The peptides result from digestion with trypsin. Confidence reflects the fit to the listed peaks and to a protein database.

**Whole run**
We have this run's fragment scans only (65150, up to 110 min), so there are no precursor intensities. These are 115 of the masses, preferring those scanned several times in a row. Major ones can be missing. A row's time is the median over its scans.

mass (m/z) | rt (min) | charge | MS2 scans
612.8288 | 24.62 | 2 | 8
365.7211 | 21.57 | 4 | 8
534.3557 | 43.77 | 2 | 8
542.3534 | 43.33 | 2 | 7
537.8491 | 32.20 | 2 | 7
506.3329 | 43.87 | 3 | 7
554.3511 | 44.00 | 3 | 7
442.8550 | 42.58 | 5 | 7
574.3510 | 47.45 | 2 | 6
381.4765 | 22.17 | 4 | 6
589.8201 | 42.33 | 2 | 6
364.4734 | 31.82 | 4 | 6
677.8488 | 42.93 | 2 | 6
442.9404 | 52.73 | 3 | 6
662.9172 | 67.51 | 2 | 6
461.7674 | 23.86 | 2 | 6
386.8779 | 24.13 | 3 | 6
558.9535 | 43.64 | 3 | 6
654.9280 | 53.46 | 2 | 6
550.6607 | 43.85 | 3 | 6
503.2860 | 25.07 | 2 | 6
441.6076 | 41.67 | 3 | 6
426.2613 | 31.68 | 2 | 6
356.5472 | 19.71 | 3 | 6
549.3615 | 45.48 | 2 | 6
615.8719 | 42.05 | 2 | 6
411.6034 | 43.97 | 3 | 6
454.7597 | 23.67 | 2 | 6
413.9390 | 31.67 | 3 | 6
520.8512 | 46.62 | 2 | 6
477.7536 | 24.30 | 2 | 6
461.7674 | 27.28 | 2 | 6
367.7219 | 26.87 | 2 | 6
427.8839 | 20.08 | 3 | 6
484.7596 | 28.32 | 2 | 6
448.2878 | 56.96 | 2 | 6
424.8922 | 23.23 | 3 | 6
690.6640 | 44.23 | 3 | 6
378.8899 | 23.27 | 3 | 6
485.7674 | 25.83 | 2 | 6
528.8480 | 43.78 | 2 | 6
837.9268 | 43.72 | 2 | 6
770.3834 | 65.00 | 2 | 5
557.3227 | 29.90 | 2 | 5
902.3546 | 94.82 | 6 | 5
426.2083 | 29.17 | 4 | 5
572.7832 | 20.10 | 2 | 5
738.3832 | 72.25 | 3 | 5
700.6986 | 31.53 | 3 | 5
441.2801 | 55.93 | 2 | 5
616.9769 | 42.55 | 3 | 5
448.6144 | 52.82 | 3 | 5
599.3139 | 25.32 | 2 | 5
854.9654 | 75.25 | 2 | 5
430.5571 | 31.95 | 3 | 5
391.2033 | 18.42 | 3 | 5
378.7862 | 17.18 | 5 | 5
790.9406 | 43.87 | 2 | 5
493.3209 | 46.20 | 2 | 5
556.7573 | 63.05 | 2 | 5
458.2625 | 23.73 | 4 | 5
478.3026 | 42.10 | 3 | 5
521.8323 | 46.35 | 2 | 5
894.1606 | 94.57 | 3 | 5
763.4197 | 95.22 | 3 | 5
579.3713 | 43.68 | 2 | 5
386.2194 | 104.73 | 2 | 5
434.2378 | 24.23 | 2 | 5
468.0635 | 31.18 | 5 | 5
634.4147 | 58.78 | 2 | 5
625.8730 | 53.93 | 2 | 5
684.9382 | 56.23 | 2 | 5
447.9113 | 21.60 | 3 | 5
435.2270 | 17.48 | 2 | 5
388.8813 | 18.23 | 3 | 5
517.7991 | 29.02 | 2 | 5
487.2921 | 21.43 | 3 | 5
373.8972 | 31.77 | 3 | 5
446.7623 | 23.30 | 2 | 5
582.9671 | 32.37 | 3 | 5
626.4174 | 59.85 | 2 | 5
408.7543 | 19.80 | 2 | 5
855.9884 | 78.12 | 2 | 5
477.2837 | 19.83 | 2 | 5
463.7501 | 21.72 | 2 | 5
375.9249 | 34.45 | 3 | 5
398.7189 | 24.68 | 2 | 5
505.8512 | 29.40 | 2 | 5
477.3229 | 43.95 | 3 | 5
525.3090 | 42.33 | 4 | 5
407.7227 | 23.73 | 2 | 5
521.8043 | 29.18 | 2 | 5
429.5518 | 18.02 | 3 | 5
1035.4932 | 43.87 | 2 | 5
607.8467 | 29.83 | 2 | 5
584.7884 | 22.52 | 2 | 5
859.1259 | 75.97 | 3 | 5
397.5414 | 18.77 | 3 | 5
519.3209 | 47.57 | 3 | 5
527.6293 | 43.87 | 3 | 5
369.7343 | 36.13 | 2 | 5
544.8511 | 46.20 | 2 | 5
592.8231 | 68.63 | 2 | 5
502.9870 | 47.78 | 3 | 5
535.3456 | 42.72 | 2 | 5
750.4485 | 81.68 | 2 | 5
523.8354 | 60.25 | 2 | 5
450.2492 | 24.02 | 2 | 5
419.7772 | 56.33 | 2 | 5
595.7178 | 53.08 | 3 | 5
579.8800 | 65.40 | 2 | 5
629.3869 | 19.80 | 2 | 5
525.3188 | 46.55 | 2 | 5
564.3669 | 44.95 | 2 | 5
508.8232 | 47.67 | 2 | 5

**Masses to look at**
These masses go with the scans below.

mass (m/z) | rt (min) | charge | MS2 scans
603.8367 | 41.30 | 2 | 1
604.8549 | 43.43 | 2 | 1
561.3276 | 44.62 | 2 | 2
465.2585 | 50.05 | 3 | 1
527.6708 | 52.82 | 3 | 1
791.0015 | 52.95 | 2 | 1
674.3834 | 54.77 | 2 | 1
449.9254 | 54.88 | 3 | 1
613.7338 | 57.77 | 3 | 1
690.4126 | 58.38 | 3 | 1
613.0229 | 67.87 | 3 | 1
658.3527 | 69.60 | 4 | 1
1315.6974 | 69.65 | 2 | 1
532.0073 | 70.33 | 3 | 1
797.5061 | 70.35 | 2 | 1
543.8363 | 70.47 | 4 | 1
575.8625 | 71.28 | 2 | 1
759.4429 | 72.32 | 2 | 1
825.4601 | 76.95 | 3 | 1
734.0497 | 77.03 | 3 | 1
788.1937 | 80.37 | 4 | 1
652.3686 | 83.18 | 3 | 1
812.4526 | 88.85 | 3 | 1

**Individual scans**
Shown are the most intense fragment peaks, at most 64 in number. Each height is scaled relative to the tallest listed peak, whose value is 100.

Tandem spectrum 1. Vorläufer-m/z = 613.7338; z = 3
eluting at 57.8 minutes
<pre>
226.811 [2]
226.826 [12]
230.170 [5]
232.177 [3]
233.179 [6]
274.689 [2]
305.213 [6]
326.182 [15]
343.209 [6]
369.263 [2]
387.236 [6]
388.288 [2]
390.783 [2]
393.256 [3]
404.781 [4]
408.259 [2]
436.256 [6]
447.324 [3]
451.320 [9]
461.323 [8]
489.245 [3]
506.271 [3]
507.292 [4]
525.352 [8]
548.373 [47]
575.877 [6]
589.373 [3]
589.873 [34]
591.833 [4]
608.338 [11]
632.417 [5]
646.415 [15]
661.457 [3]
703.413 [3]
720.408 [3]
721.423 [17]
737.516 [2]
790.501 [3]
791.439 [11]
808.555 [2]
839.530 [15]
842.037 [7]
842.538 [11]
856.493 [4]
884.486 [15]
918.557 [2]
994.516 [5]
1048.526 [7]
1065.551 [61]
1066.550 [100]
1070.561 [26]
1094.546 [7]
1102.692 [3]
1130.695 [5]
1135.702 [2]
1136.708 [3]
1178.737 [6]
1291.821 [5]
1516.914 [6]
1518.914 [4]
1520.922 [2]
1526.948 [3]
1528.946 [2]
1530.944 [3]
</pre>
Fragment assignments:
274.689: y2(2+)
305.213: whole tag
369.263: b1(2+)
387.236: y4-NH3(2+)
404.781: b2(2+)
451.320: y1
461.323: b3(2+)
525.352: b4(2+)
548.373: y2
589.873: b5(2+)
646.415: b6(2+)
661.457: y3
737.516: b1
790.501: y4
808.555: b2
918.557: y5
1178.737: b5
1291.821: b6
Candidate peptides:
* [TMTpro]-K[TMTpro]ALQEIPK[TMTpro] (prob. 0.99)
Another precursor seems to contribute: [TMTpro]-MATLYPAR (2+), giving y3 343.209, y4 506.271, b2 507.292, b3 608.338, y6 720.408, b4 721.423, y7 791.439, b5 884.486

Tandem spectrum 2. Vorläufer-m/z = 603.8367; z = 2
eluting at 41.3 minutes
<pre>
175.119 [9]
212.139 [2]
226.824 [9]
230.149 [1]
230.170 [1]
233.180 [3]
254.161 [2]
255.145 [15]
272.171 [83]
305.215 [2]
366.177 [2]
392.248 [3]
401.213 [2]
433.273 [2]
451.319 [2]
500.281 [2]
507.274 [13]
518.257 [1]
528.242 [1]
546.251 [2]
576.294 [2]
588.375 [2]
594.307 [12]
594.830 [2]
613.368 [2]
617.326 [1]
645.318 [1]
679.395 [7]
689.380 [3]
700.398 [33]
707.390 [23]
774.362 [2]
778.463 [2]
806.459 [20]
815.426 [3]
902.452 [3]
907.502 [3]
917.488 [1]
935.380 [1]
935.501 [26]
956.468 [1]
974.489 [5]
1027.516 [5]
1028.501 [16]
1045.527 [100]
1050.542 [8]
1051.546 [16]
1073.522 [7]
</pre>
Fragment assignments:
175.119: y1
254.161: y2-H2O
255.145: y2-NH3
272.171: y2
305.215: whole tag
392.248: b1
401.213: y3
500.281: y4
507.274: b2
576.294: b3-H2O
594.307: b3
594.830: precursor-H2O(2+)
613.368: y5
679.395: a4
689.380: b4-H2O
700.398: y6
707.390: b4
778.463: a5
806.459: b5
815.426: y7
907.502: a6
917.488: b6-H2O
935.501: b6
Candidate peptides:
* [TMTpro]-SDSIVQ[Deamidated]PR (prob. 0.99)

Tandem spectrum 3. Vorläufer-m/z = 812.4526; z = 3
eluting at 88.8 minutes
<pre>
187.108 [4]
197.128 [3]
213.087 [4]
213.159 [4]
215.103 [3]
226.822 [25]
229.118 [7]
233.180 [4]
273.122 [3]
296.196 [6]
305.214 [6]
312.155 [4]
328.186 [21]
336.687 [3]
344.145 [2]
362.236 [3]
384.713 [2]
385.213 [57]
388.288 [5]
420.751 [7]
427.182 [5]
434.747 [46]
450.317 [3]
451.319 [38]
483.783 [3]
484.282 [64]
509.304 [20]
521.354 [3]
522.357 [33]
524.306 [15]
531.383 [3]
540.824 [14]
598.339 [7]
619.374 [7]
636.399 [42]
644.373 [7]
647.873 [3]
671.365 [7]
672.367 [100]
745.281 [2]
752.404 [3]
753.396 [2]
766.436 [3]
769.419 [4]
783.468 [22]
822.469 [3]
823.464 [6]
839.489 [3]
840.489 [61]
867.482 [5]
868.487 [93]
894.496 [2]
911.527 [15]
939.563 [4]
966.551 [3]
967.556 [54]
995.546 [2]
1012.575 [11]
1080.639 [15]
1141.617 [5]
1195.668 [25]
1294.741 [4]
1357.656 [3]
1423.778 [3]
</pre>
Fragment assignments:
187.108: internal-DV-CO
197.128: internal-PV
213.159: internal-VI
215.103: internal-DV
229.118: internal-ID
296.196: internal-PVV
305.214: whole tag
328.186: internal-VID
344.145: internal-DVE
362.236: b1
420.751: y5(2+)
451.319: y1
509.304: b2
522.357: y2
524.306: internal-PVVID
619.374: y3-NH3
636.399: y3
644.373: a3
672.367: b3
766.436: y4-NH3
769.419: b4
783.468: y4
823.464: y5-NH3
840.489: y5
868.487: b5
894.496: y6-NH3
911.527: y6
939.563: a6
967.556: b6
995.546: y7-NH3
1012.575: y7
1080.639: b7
1141.617: y8
1195.668: b8
1294.741: b9
1423.778: b10
Candidate peptides:
* [TMTpro]-GFYPVVIDVETAGFNAK[TMTpro] (prob. 0.99)

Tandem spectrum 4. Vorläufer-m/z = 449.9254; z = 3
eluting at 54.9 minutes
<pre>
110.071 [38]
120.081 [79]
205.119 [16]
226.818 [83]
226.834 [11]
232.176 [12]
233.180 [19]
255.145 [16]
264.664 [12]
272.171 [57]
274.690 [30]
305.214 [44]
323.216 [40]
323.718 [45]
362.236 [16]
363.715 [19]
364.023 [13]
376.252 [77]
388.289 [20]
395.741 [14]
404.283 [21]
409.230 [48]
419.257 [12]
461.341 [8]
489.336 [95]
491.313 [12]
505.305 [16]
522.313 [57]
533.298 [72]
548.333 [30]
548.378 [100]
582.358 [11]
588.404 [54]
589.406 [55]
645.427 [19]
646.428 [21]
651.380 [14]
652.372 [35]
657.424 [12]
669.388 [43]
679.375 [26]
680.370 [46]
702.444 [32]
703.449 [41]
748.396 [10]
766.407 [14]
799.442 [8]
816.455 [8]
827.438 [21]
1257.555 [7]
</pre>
Fragment assignments:
305.214: whole tag
404.283: b1
491.313: b2
548.333: b3
582.358: y2
651.380: y3-H2O
669.388: y3
679.375: b4
748.396: b5-H2O
766.407: b5
Candidate peptides:
* [TMTpro]-VSGMSMK[TMTpro] (prob. 0.90)

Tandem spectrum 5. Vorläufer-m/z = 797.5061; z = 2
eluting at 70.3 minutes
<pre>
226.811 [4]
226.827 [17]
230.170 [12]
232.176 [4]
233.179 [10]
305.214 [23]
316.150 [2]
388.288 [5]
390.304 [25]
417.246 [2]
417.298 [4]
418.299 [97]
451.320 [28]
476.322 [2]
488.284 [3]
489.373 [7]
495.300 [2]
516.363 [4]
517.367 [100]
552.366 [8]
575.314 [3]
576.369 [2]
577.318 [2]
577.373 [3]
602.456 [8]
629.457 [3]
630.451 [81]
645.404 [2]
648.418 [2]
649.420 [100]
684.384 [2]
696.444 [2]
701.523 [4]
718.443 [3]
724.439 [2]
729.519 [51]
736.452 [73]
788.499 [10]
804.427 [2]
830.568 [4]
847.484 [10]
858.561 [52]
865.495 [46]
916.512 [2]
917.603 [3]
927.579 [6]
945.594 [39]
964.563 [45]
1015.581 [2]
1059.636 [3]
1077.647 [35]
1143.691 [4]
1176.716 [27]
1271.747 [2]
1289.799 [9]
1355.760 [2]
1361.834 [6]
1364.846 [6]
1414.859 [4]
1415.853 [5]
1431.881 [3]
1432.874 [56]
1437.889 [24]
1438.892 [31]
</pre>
Fragment assignments:
305.214: whole tag
316.150: internal-VES
390.304: a1
418.299: b1
451.320: y1
489.373: a2
517.367: b2
552.366: y2
602.456: a3
630.451: b3
649.420: y3
701.523: a4
718.443: y4-H2O
729.519: b4
736.452: y4
788.499: precursor-H2O(2+)
830.568: a5
847.484: y5-H2O
858.561: b5
865.495: y5
917.603: a6
927.579: b6-H2O
945.594: b6
964.563: y6
1059.636: y7-H2O
1077.647: y7
1143.691: b8
1176.716: y8
Candidate peptides:
* [TMTpro]-LVIVESPTK[TMTpro] (prob. 0.99)

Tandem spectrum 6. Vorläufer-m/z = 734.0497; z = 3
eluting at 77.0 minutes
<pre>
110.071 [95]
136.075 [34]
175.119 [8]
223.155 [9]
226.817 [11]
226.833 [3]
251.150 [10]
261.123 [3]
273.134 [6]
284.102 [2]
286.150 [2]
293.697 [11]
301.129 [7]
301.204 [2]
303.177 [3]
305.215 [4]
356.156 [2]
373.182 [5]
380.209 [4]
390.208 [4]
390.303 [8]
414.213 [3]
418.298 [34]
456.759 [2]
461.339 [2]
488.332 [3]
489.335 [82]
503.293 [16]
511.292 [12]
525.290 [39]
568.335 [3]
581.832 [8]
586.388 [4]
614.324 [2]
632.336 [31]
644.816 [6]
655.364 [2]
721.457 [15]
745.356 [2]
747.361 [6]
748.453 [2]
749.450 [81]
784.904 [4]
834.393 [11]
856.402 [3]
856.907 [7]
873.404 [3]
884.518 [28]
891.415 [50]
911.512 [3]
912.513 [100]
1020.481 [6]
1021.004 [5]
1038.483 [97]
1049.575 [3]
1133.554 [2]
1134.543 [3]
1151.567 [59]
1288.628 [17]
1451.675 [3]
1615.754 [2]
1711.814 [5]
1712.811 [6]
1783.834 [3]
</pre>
Fragment assignments:
110.071: immonium H
136.075: immonium Y
175.119: y1
223.155: internal-HL-CO
251.150: internal-HL
261.123: internal-PY
273.134: internal-YH-CO
286.150: y2-NH3
301.129: internal-YH
303.177: y2
305.215: whole tag
373.182: y3-NH3
390.208: y3
390.303: a1
414.213: internal-YHL
418.298: b1
461.339: a2
489.335: b2
503.293: y4
525.290: b6(2+)
581.832: b7(2+)
586.388: b3
614.324: y5-H2O
632.336: y5
644.816: y11(2+)
655.364: b8(2+)
721.457: a4
747.361: y6
749.450: b4
784.904: b11(2+)
834.393: y7
856.402: y14(2+)
873.404: y8-H2O
884.518: a5
891.415: y8
912.513: b5
1020.481: y9-H2O
1038.483: y9
1049.575: b6
1133.554: y10-H2O
1134.543: y10-NH3
1151.567: y10
1288.628: y11
1711.814: y14
1712.811: y14+i
Candidate peptides:
* [TMTpro]-IAPYYHLFGSDELSQR (prob. 0.99)

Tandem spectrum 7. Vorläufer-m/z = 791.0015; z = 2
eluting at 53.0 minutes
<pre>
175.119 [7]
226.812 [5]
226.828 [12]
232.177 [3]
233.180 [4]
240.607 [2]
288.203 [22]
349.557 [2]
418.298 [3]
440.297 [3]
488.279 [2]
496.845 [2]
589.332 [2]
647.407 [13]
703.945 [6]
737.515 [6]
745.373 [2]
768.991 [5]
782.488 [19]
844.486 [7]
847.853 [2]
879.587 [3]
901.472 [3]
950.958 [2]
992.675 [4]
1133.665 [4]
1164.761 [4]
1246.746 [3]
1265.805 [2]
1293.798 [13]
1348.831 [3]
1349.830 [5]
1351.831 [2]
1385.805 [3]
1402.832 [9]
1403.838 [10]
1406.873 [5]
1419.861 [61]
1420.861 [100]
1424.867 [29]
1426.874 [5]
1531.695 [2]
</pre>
Fragment assignments:
175.119: y1
288.203: y2
488.279: y4
496.845: b4(2+)
589.332: y5
647.407: b7(2+)
703.945: b8(2+)
737.515: b1
782.488: precursor-NH3(2+)
844.486: y8
879.587: b3
992.675: b4
1164.761: b6
1265.805: a7
1293.798: b7
1406.873: b8
Candidate peptides:
* [TMTpro]-K[TMTpro]AAITAEIR (prob. 0.99)

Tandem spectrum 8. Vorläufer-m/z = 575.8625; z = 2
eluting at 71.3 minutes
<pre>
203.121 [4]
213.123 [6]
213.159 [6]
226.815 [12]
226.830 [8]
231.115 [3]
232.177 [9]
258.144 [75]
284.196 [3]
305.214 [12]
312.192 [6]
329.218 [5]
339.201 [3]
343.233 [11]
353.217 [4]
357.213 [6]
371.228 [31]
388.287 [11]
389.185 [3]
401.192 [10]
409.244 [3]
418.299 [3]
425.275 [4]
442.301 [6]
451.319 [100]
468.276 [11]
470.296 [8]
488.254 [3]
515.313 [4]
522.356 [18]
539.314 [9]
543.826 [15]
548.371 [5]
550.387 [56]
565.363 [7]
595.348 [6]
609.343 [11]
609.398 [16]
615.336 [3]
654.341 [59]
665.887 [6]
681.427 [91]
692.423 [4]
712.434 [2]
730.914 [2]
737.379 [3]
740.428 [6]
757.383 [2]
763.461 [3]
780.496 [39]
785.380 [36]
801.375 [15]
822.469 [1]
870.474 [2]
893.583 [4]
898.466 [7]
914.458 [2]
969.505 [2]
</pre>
Fragment assignments:
203.121: internal-VM-CO
213.159: internal-LV
231.115: internal-VM
258.144: b3
284.196: internal-GLL
305.214: whole tag
343.233: a4
353.217: b4-H2O
371.228: b4
442.301: a5
451.319: y1
470.296: b5
550.387: y2
681.427: y3
780.496: y4
893.583: y5
Candidate peptides:
* SGLLVMVK[TMTpro] (prob. 0.99)

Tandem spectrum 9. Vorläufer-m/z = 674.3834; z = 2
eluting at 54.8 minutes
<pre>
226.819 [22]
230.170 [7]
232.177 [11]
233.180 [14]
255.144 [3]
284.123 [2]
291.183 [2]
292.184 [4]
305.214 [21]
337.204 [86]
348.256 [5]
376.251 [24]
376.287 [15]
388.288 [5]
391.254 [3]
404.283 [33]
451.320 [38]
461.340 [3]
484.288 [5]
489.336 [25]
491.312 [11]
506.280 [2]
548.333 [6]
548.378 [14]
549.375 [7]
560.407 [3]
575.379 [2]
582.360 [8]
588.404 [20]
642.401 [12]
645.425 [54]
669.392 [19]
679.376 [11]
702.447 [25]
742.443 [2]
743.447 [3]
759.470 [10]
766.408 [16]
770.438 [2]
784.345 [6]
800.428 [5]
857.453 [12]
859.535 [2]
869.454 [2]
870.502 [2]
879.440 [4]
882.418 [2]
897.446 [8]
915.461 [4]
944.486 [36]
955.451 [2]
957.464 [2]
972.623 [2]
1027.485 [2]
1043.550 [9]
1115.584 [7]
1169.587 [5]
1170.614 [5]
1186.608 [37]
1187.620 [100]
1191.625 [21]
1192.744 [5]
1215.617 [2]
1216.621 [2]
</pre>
Same neutral mass as scan 4, in a different charge state and at about the same time. Recurring here: scan 4's b1, b2, b3, b4, b5, y2 and y3.
Fragment assignments:
305.214: whole tag
376.287: a1
404.283: b1
451.320: y1
491.312: b2
548.333: b3
582.360: y2
669.392: y3
679.376: b4
766.408: b5
800.428: y4
857.453: y5
869.454: a6
879.440: b6-H2O
897.446: b6
944.486: y6
Candidate peptides:
* [TMTpro]-VSGMSMK[TMTpro] (prob. 0.99)
Another precursor seems to contribute: [TMTpro]-ALVNPPK[TMTpro] (2+), giving b2 489.336, b3 588.404, y3 645.425, b4 702.447, y4 759.470

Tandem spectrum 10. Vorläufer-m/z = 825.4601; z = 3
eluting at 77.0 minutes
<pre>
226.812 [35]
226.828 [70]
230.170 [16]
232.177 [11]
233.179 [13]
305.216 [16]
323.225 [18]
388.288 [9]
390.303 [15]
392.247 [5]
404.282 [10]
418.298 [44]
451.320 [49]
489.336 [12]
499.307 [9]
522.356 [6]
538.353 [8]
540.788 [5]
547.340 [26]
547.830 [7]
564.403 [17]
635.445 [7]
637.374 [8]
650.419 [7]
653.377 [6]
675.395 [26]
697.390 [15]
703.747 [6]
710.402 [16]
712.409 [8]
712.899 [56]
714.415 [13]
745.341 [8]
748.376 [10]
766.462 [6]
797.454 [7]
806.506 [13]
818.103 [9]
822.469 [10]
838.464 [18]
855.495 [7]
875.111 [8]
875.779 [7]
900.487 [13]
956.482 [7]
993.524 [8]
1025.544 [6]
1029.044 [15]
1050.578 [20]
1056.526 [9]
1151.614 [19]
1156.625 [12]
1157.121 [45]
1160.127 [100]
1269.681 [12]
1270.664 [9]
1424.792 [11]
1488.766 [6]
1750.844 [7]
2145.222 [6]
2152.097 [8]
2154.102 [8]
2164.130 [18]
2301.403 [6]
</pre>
Fragment assignments:
305.216: whole tag
390.303: a1
418.298: b1
451.320: y1
489.336: b2
564.403: y2
635.445: y3
675.395: b4
712.899: y10(2+)
806.506: y5
822.469: b5
900.487: y13(2+)
993.524: y15(2+)
1029.044: y16(2+)
1050.578: b7
1424.792: y10
Candidate peptides:
* [TMTpro]-LAGEFLDAYNNRGNAIK[TMTpro] (prob. 0.99)

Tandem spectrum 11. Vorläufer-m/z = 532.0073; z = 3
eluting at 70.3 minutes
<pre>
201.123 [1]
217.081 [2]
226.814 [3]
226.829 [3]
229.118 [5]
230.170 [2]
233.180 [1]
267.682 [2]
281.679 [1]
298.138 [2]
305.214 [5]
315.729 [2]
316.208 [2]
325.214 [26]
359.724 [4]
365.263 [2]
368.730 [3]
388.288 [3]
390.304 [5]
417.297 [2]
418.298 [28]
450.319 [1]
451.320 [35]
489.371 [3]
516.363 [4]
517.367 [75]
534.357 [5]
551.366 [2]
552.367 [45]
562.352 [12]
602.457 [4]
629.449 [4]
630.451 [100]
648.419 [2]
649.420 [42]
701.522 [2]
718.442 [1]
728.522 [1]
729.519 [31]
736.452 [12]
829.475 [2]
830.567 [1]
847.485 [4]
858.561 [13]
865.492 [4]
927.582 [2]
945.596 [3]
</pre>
Same neutral mass as scan 5, at another charge and at about the same time. Recurring here: that scan's b4, b5, b6, y1, y2, y3, y4 and y5.
Fragment assignments:
201.123: internal-VE-CO
217.081: internal-ES
229.118: internal-VE
267.682: y2-H2O(2+)
305.214: whole tag
316.208: y3-H2O(2+)
325.214: y3(2+)
359.724: y4-H2O(2+)
368.730: y4(2+)
390.304: a1
418.298: b1
451.320: y1
489.371: a2
517.367: b2
534.357: y2-H2O
552.367: y2
602.457: a3
630.451: b3
649.420: y3
701.522: a4
718.442: y4-H2O
729.519: b4
736.452: y4
830.567: a5
847.485: y5-H2O
858.561: b5
865.492: y5
927.582: b6-H2O
945.596: b6
Candidate peptides:
* [TMTpro]-LVIVESPTK[TMTpro] (prob. 0.99)

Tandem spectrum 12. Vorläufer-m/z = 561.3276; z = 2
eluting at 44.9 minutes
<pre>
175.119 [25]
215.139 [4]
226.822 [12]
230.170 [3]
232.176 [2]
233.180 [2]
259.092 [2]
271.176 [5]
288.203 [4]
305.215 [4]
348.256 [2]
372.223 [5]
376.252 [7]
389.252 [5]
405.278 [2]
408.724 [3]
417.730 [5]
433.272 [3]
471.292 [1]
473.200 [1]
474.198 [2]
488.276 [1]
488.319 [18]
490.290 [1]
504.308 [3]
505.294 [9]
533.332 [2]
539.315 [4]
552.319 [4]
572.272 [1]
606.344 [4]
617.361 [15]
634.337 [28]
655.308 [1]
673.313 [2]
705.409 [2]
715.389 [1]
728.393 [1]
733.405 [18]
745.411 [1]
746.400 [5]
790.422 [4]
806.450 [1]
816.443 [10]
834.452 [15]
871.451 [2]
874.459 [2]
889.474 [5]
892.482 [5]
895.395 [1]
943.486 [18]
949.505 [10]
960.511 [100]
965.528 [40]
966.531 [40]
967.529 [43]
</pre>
Fragment assignments:
175.119: y1
271.176: y2-NH3
288.203: y2
305.215: whole tag
348.256: a1
372.223: y3-NH3
376.252: b1
389.252: y3
471.292: y4-NH3
488.319: y4
505.294: b2
552.319: precursor-H2O(2+)
606.344: a3
617.361: y5
634.337: b3
705.409: a4
715.389: b4-H2O
728.393: y6-H2O
733.405: b4
746.400: y6
816.443: b5-H2O
834.452: b5
Candidate peptides:
* [TMTpro]-AEEVTLR (prob. 0.99)

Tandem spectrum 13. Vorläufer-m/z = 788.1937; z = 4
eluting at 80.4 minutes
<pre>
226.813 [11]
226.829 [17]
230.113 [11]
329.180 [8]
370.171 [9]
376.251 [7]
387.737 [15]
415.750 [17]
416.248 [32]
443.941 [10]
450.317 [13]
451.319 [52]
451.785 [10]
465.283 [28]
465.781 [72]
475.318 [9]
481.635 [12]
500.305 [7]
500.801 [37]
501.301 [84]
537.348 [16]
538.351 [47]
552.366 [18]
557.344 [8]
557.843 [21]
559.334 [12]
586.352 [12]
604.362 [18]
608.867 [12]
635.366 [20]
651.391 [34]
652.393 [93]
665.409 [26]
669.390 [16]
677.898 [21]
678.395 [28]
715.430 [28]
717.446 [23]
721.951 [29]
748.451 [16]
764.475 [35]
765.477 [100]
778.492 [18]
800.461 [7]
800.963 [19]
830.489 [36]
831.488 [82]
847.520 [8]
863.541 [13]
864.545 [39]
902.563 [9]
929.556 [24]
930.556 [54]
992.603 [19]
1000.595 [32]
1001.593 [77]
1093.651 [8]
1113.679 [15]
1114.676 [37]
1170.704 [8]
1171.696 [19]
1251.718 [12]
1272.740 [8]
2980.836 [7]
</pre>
Fragment assignments:
376.251: b1
443.941: b7(3+)
451.319: y1
481.635: b8(3+)
552.366: y2
559.334: b5(2+)
608.867: b6(2+)
665.409: b7(2+)
715.430: y3
721.951: b8(2+)
778.492: b9(2+)
Candidate peptides:
* [TMTpro]-AHK[TMTpro]GDVILIMSN[Deamidated]GGFDGIYTK[TMTpro] (prob. 0.85)
* [TMTpro]-AHK[TMTpro]GDVILIMSNGGFDGIYTK[TMTpro] isolated at M+1 (prob. 0.05)

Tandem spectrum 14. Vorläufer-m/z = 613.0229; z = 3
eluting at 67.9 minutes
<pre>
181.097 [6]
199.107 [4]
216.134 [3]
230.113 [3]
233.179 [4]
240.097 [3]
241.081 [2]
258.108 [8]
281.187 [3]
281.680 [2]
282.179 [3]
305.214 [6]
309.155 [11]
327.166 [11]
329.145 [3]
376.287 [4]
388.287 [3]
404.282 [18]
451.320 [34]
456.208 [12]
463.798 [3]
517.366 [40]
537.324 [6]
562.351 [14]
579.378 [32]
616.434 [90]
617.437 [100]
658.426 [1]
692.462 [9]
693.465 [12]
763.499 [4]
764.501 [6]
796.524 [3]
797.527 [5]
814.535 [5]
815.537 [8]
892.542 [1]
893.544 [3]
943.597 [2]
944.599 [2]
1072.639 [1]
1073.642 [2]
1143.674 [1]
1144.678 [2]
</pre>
Fragment assignments: -
Candidate peptides: unassigned
Some peaks fit a peptide that may have been co-isolated: [TMTpro]-VLVPTQEAIQK[TMTpro] (3+), giving y1 451.320, b2 517.366, y2 579.378, b3 616.434, y3 692.462, y4 763.499, b5 814.535, y5 892.542

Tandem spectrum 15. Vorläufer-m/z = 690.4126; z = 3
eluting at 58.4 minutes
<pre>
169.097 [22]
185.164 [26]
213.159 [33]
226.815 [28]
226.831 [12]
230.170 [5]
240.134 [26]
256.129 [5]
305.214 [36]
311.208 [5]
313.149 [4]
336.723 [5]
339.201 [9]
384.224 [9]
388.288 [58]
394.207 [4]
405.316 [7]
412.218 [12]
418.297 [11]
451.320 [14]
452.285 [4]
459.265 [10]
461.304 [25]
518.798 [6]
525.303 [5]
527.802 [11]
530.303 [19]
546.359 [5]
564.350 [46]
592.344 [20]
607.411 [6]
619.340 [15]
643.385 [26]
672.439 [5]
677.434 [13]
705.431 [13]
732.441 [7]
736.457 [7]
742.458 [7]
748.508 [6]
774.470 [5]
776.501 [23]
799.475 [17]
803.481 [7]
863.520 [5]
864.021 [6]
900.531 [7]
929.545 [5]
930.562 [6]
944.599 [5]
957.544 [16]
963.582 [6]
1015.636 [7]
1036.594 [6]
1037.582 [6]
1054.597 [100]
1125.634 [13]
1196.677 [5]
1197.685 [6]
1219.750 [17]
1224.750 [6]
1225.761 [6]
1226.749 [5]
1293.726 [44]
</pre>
Fragment assignments:
169.097: internal-PA
185.164: a2
213.159: b2
240.134: internal-PAA
256.129: internal-PGT
305.214: whole tag
313.149: internal-PGTG
394.207: internal-PAAPG
412.218: internal-PGTGV
459.265: y5
518.798: y12-H2O(2+)
525.303: internal-PGTGVI
527.802: y12(2+)
530.303: y6
564.350: internal-MK[TMTpro]
643.385: y7
672.439: internal-K[TMTpro]PAA
677.434: internal-IMK[TMTpro]
732.441: internal-MK[TMTpro]PA
742.458: y8
748.508: a4
776.501: b4
799.475: y9
863.520: y16(2+)
864.021: y16(2+)+i
900.531: y10
944.599: b6
957.544: y11
1015.636: b7
1036.594: y12-H2O
1037.582: y12-NH3
1054.597: y12
1125.634: y13
1196.677: y14
1197.685: y14+i
1293.726: y15
Candidate peptides:
* VIMK[TMTpro]PAAPGTGVIAGGAVR (prob. 0.99)

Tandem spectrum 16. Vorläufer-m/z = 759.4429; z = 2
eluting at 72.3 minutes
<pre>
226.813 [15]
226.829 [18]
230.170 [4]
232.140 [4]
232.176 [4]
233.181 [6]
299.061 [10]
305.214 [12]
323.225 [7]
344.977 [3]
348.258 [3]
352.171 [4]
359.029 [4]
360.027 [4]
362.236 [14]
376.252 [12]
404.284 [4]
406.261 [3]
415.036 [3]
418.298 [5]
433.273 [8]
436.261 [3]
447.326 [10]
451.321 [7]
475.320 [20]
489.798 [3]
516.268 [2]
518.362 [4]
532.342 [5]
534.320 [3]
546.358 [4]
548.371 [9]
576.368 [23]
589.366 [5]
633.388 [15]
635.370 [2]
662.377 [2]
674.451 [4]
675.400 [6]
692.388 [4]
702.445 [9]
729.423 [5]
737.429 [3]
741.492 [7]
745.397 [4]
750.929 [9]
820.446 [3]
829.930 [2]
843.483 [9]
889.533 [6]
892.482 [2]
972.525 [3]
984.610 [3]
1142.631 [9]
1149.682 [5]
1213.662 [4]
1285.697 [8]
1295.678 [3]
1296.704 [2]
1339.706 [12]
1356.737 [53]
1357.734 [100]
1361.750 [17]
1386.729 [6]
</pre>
Fragment assignments:
232.140: y2
305.214: whole tag
348.258: a1
352.171: y3-NH3
376.252: b1
433.273: b2
516.268: y4
518.362: a3
546.358: b3
675.400: b4
750.929: precursor-NH3(2+)
843.483: y7
889.533: b6
972.525: y8
984.610: b7-H2O
1142.631: y10
1149.682: b8
Candidate peptides:
* [TMTpro]-AGIELTLFHGR (prob. 0.99)

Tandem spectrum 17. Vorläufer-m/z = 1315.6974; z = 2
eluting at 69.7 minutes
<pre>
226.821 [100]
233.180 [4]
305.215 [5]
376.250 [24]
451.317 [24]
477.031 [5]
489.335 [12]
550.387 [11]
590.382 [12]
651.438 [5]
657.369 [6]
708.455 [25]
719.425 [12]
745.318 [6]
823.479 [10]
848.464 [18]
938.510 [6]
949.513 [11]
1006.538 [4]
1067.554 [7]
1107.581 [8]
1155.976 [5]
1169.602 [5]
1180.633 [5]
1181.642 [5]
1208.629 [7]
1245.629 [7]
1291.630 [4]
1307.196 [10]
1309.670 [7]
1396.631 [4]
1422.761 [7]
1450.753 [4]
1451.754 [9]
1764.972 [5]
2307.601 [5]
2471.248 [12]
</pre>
Fragment assignments:
305.215: whole tag
376.250: b1
451.317: y1
489.335: b2
550.387: y2
590.382: b3
651.438: y3
708.455: y4
719.425: b4
823.479: y5
848.464: b5
938.510: y6
949.513: b6
1006.538: b7
1067.554: y7
1107.581: b8
1180.633: y8
1181.642: y8+i
1208.629: b9
1307.196: precursor-NH3(2+)
1309.670: y9
1422.761: y10
1450.753: b11
Candidate peptides:
* [TMTpro]-ALTEETGTTIEIEDDGTVK[TMTpro] (prob. 0.99)

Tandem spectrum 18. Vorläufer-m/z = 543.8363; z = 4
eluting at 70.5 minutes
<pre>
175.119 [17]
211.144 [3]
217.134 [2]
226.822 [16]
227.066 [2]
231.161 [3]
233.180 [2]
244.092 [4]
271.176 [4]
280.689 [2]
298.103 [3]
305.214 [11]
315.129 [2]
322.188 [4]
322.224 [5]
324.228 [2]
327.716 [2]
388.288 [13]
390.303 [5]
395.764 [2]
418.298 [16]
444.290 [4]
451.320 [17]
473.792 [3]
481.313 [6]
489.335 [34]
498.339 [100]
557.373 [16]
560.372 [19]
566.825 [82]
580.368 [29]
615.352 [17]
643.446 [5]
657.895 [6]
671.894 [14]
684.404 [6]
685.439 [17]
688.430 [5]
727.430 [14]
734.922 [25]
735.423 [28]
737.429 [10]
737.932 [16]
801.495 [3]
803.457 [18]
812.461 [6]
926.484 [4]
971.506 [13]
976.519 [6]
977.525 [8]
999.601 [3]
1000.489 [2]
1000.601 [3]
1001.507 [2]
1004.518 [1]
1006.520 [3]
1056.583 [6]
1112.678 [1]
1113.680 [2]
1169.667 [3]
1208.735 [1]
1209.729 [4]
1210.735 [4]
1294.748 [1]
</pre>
Fragment assignments:
305.214: whole tag
315.129: internal-AQD
390.303: a1
418.298: b1
451.320: y1
489.335: b2
560.372: b3
580.368: y2
643.446: internal-PLK[TMTpro]
685.439: y6(2+)
688.430: b4
727.430: y3
803.457: b5
Candidate peptides:
* [TMTpro]-LAAQDPLK[TMTpro]FEK[TMTpro] (prob. 0.99)
Another precursor seems to contribute: [TMTpro]-RLPFQADPILR (3+), giving y1 175.119, y4 498.339, y6 684.404, y7 812.461, y9 1056.583, y10 1169.667

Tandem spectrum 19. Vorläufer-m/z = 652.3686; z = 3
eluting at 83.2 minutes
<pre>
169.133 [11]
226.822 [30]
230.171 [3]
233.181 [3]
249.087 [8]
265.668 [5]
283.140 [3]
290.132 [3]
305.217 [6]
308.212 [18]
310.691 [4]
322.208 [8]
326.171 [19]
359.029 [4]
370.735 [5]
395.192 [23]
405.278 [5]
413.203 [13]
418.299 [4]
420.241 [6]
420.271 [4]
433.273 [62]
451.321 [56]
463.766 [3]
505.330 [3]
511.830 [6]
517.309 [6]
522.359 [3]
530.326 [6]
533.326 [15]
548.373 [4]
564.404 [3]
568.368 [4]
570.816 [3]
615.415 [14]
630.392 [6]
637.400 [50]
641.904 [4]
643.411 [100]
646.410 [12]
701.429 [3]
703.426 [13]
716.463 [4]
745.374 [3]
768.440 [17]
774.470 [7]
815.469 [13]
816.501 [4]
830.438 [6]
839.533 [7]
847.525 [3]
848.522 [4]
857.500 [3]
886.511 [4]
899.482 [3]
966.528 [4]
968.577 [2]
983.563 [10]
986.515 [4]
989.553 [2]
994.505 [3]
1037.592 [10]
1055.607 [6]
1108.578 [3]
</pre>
Fragment assignments:
305.217: whole tag
310.691: y2-NH3(2+)
326.171: internal-PVE
405.278: a1
413.203: internal-PVES
433.273: b1
451.321: y1
530.326: b2
615.415: a3
637.400: y2
643.411: b3
768.440: y3
839.533: b5
899.482: y4
968.577: b6
986.515: y5
1037.592: b7-H2O
1055.607: b7
Candidate peptides:
* [TMTpro]-QPIPVESMMWK[TMTpro] isolated at M+1 (prob. 0.90)

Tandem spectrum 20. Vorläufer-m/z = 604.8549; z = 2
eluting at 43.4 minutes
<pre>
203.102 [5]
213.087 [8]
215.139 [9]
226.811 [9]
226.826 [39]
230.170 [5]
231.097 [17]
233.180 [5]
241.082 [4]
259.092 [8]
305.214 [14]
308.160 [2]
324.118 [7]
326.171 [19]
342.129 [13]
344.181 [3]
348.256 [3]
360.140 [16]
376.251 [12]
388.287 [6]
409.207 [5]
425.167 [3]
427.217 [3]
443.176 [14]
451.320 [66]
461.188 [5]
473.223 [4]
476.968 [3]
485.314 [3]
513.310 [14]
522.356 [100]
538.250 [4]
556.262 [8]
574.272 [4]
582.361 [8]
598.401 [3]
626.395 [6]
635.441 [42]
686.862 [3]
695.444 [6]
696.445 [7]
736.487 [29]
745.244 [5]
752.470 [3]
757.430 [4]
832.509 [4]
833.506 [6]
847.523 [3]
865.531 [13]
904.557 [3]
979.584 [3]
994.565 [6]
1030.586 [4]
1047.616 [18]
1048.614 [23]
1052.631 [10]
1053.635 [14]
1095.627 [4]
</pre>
Fragment assignments:
203.102: internal-TE-CO
213.087: internal-TE-H2O
215.139: b2
231.097: internal-TE
241.082: internal-EE-H2O
259.092: internal-EE
305.214: whole tag
326.171: b3-H2O
342.129: internal-TEE-H2O
344.181: b3
360.140: internal-TEE
451.320: y1
461.188: internal-TEET
473.223: b4
522.356: y2
556.262: b5-H2O
574.272: b5
635.441: y3
736.487: y4
847.523: y5-H2O
865.531: y5
994.565: y6
1095.627: y7
Candidate peptides:
* ITEETLAK[TMTpro] (prob. 0.99)

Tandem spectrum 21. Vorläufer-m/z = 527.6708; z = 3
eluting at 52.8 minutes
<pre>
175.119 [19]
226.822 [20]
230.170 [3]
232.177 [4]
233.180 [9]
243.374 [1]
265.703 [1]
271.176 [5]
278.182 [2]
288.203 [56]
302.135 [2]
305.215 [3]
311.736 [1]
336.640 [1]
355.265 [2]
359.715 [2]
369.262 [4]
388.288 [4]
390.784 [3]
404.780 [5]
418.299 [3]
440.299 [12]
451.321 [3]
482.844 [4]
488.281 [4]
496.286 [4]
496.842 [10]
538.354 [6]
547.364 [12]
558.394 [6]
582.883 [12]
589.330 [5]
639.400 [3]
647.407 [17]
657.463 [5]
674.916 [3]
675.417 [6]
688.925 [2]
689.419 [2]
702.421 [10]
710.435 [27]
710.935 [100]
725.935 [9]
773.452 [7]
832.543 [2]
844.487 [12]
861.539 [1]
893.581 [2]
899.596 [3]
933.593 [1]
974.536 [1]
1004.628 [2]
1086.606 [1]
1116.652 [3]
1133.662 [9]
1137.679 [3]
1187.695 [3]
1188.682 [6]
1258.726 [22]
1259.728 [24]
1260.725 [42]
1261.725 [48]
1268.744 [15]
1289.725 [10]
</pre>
The same neutral mass as scan 7, in a different charge state and at about the same time. Shared peaks include scan 7's b4(2+), b7(2+), y1, y2, y4, y5 and y8.
Fragment assignments:
175.119: y1
271.176: y2-NH3
288.203: y2
302.135: internal-TAE
305.215: whole tag
369.262: b1(2+)
404.780: b2(2+)
440.299: b3(2+)
488.281: y4
496.842: b4(2+)
538.354: b5-H2O(2+)
547.364: b5(2+)
582.883: b6(2+)
589.330: y5
647.407: b7(2+)
702.421: y6
773.452: y7
844.487: y8
Candidate peptides:
* [TMTpro]-K[TMTpro]AAITAEIR (prob. 0.99)

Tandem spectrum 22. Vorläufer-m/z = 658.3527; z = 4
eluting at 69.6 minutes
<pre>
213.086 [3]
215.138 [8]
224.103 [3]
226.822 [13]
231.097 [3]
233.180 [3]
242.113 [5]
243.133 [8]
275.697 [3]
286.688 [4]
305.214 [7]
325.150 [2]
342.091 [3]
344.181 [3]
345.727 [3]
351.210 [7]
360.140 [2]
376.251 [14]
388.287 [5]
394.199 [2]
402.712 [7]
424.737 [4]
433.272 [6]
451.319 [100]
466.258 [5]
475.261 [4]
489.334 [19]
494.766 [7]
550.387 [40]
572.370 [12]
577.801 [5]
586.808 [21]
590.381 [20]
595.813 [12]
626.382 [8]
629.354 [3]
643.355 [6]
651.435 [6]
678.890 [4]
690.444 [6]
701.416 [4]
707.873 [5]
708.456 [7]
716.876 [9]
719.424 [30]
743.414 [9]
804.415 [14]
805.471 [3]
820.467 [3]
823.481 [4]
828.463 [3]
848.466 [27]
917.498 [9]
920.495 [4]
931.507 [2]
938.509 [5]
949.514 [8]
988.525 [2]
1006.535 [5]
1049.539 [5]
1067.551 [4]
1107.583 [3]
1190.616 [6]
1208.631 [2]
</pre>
The same neutral mass as scan 17, in a different charge state and at about the same time. The peaks in common include that scan's b9, y1, y2, y3, y4, y5, y6 and y7.
Fragment assignments:
213.086: internal-TE-H2O
215.138: internal-LT
231.097: internal-TE
243.133: internal-IE
275.697: y2(2+)
305.214: whole tag
344.181: internal-LTE
345.727: y4-H2O(2+)
360.140: internal-TEE
376.251: b1
451.319: y1
489.334: b2
550.387: y2
572.370: b3-H2O
590.381: b3
651.435: y3
690.444: y4-H2O
701.416: b4-H2O
708.456: y4
719.424: b4
804.415: y12-NH3(2+)
805.471: y5-H2O
820.467: a5
823.481: y5
848.466: b5
920.495: y6-H2O
931.507: b6-H2O
938.509: y6
949.514: b6
988.525: b7-H2O
1006.535: b7
1049.539: y7-H2O
1067.551: y7
1107.583: b8
1190.616: b9-H2O
1208.631: b9
Candidate peptides:
* [TMTpro]-ALTEETGTTIEIEDDGTVK[TMTpro] (prob. 0.99)

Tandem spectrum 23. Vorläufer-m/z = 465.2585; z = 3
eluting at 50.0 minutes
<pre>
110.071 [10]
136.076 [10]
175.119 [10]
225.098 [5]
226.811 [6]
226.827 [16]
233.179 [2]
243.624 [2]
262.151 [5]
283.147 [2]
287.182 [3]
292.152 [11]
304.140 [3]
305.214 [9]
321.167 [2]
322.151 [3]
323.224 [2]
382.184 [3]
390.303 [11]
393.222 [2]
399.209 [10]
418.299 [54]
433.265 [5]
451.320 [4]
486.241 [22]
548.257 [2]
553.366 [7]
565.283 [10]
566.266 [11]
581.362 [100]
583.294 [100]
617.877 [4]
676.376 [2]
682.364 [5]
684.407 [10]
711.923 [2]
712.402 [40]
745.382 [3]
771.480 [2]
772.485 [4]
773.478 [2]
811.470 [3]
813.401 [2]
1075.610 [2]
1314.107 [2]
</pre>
Fragment assignments:
110.071: immonium H
136.076: immonium Y
175.119: y1
225.098: internal-SH
243.624: y4(2+)
262.151: y2
283.147: y5-H2O(2+)
292.152: y5(2+)
304.140: internal-PSH-H2O
305.214: whole tag
322.151: internal-PSH
382.184: y3-NH3
390.303: a1
399.209: y3
418.299: b1
486.241: y4
553.366: a2
565.283: y5-H2O
566.266: y5-NH3
581.362: b2
583.294: y5
682.364: y6
684.407: a3
712.402: b3
811.470: b4
813.401: y7
Candidate peptides:
* [TMTpro]-IYMVPSHSR (prob. 0.99)

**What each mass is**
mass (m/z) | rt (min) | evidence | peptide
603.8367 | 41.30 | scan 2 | [TMTpro]-SDSIVQ[Deamidated]PR
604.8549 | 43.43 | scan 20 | ITEETLAK[TMTpro]
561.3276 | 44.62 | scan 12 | [TMTpro]-AEEVTLR
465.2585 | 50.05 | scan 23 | [TMTpro]-IYMVPSHSR
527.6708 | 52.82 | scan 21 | [TMTpro]-K[TMTpro]AAITAEIR
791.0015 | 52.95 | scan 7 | [TMTpro]-K[TMTpro]AAITAEIR
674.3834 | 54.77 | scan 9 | [TMTpro]-VSGMSMK[TMTpro]
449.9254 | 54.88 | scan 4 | [TMTpro]-VSGMSMK[TMTpro]
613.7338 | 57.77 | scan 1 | [TMTpro]-K[TMTpro]ALQEIPK[TMTpro]
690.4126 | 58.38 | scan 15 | VIMK[TMTpro]PAAPGTGVIAGGAVR
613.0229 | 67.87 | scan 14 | not assigned
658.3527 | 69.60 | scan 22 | [TMTpro]-ALTEETGTTIEIEDDGTVK[TMTpro]
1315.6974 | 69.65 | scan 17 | [TMTpro]-ALTEETGTTIEIEDDGTVK[TMTpro]
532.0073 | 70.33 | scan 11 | [TMTpro]-LVIVESPTK[TMTpro]
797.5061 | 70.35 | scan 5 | [TMTpro]-LVIVESPTK[TMTpro]
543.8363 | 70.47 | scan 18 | [TMTpro]-LAAQDPLK[TMTpro]FEK[TMTpro]
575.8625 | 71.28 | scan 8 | SGLLVMVK[TMTpro]
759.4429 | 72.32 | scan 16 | [TMTpro]-AGIELTLFHGR
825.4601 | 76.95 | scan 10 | [TMTpro]-LAGEFLDAYNNRGNAIK[TMTpro]
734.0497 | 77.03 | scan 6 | [TMTpro]-IAPYYHLFGSDELSQR
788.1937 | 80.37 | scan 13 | [TMTpro]-AHK[TMTpro]GDVILIMSN[Deamidated]GGFDGIYTK[TMTpro]
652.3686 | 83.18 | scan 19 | [TMTpro]-QPIPVESMMWK[TMTpro] isolated at M+1
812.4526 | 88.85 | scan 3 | [TMTpro]-GFYPVVIDVETAGFNAK[TMTpro]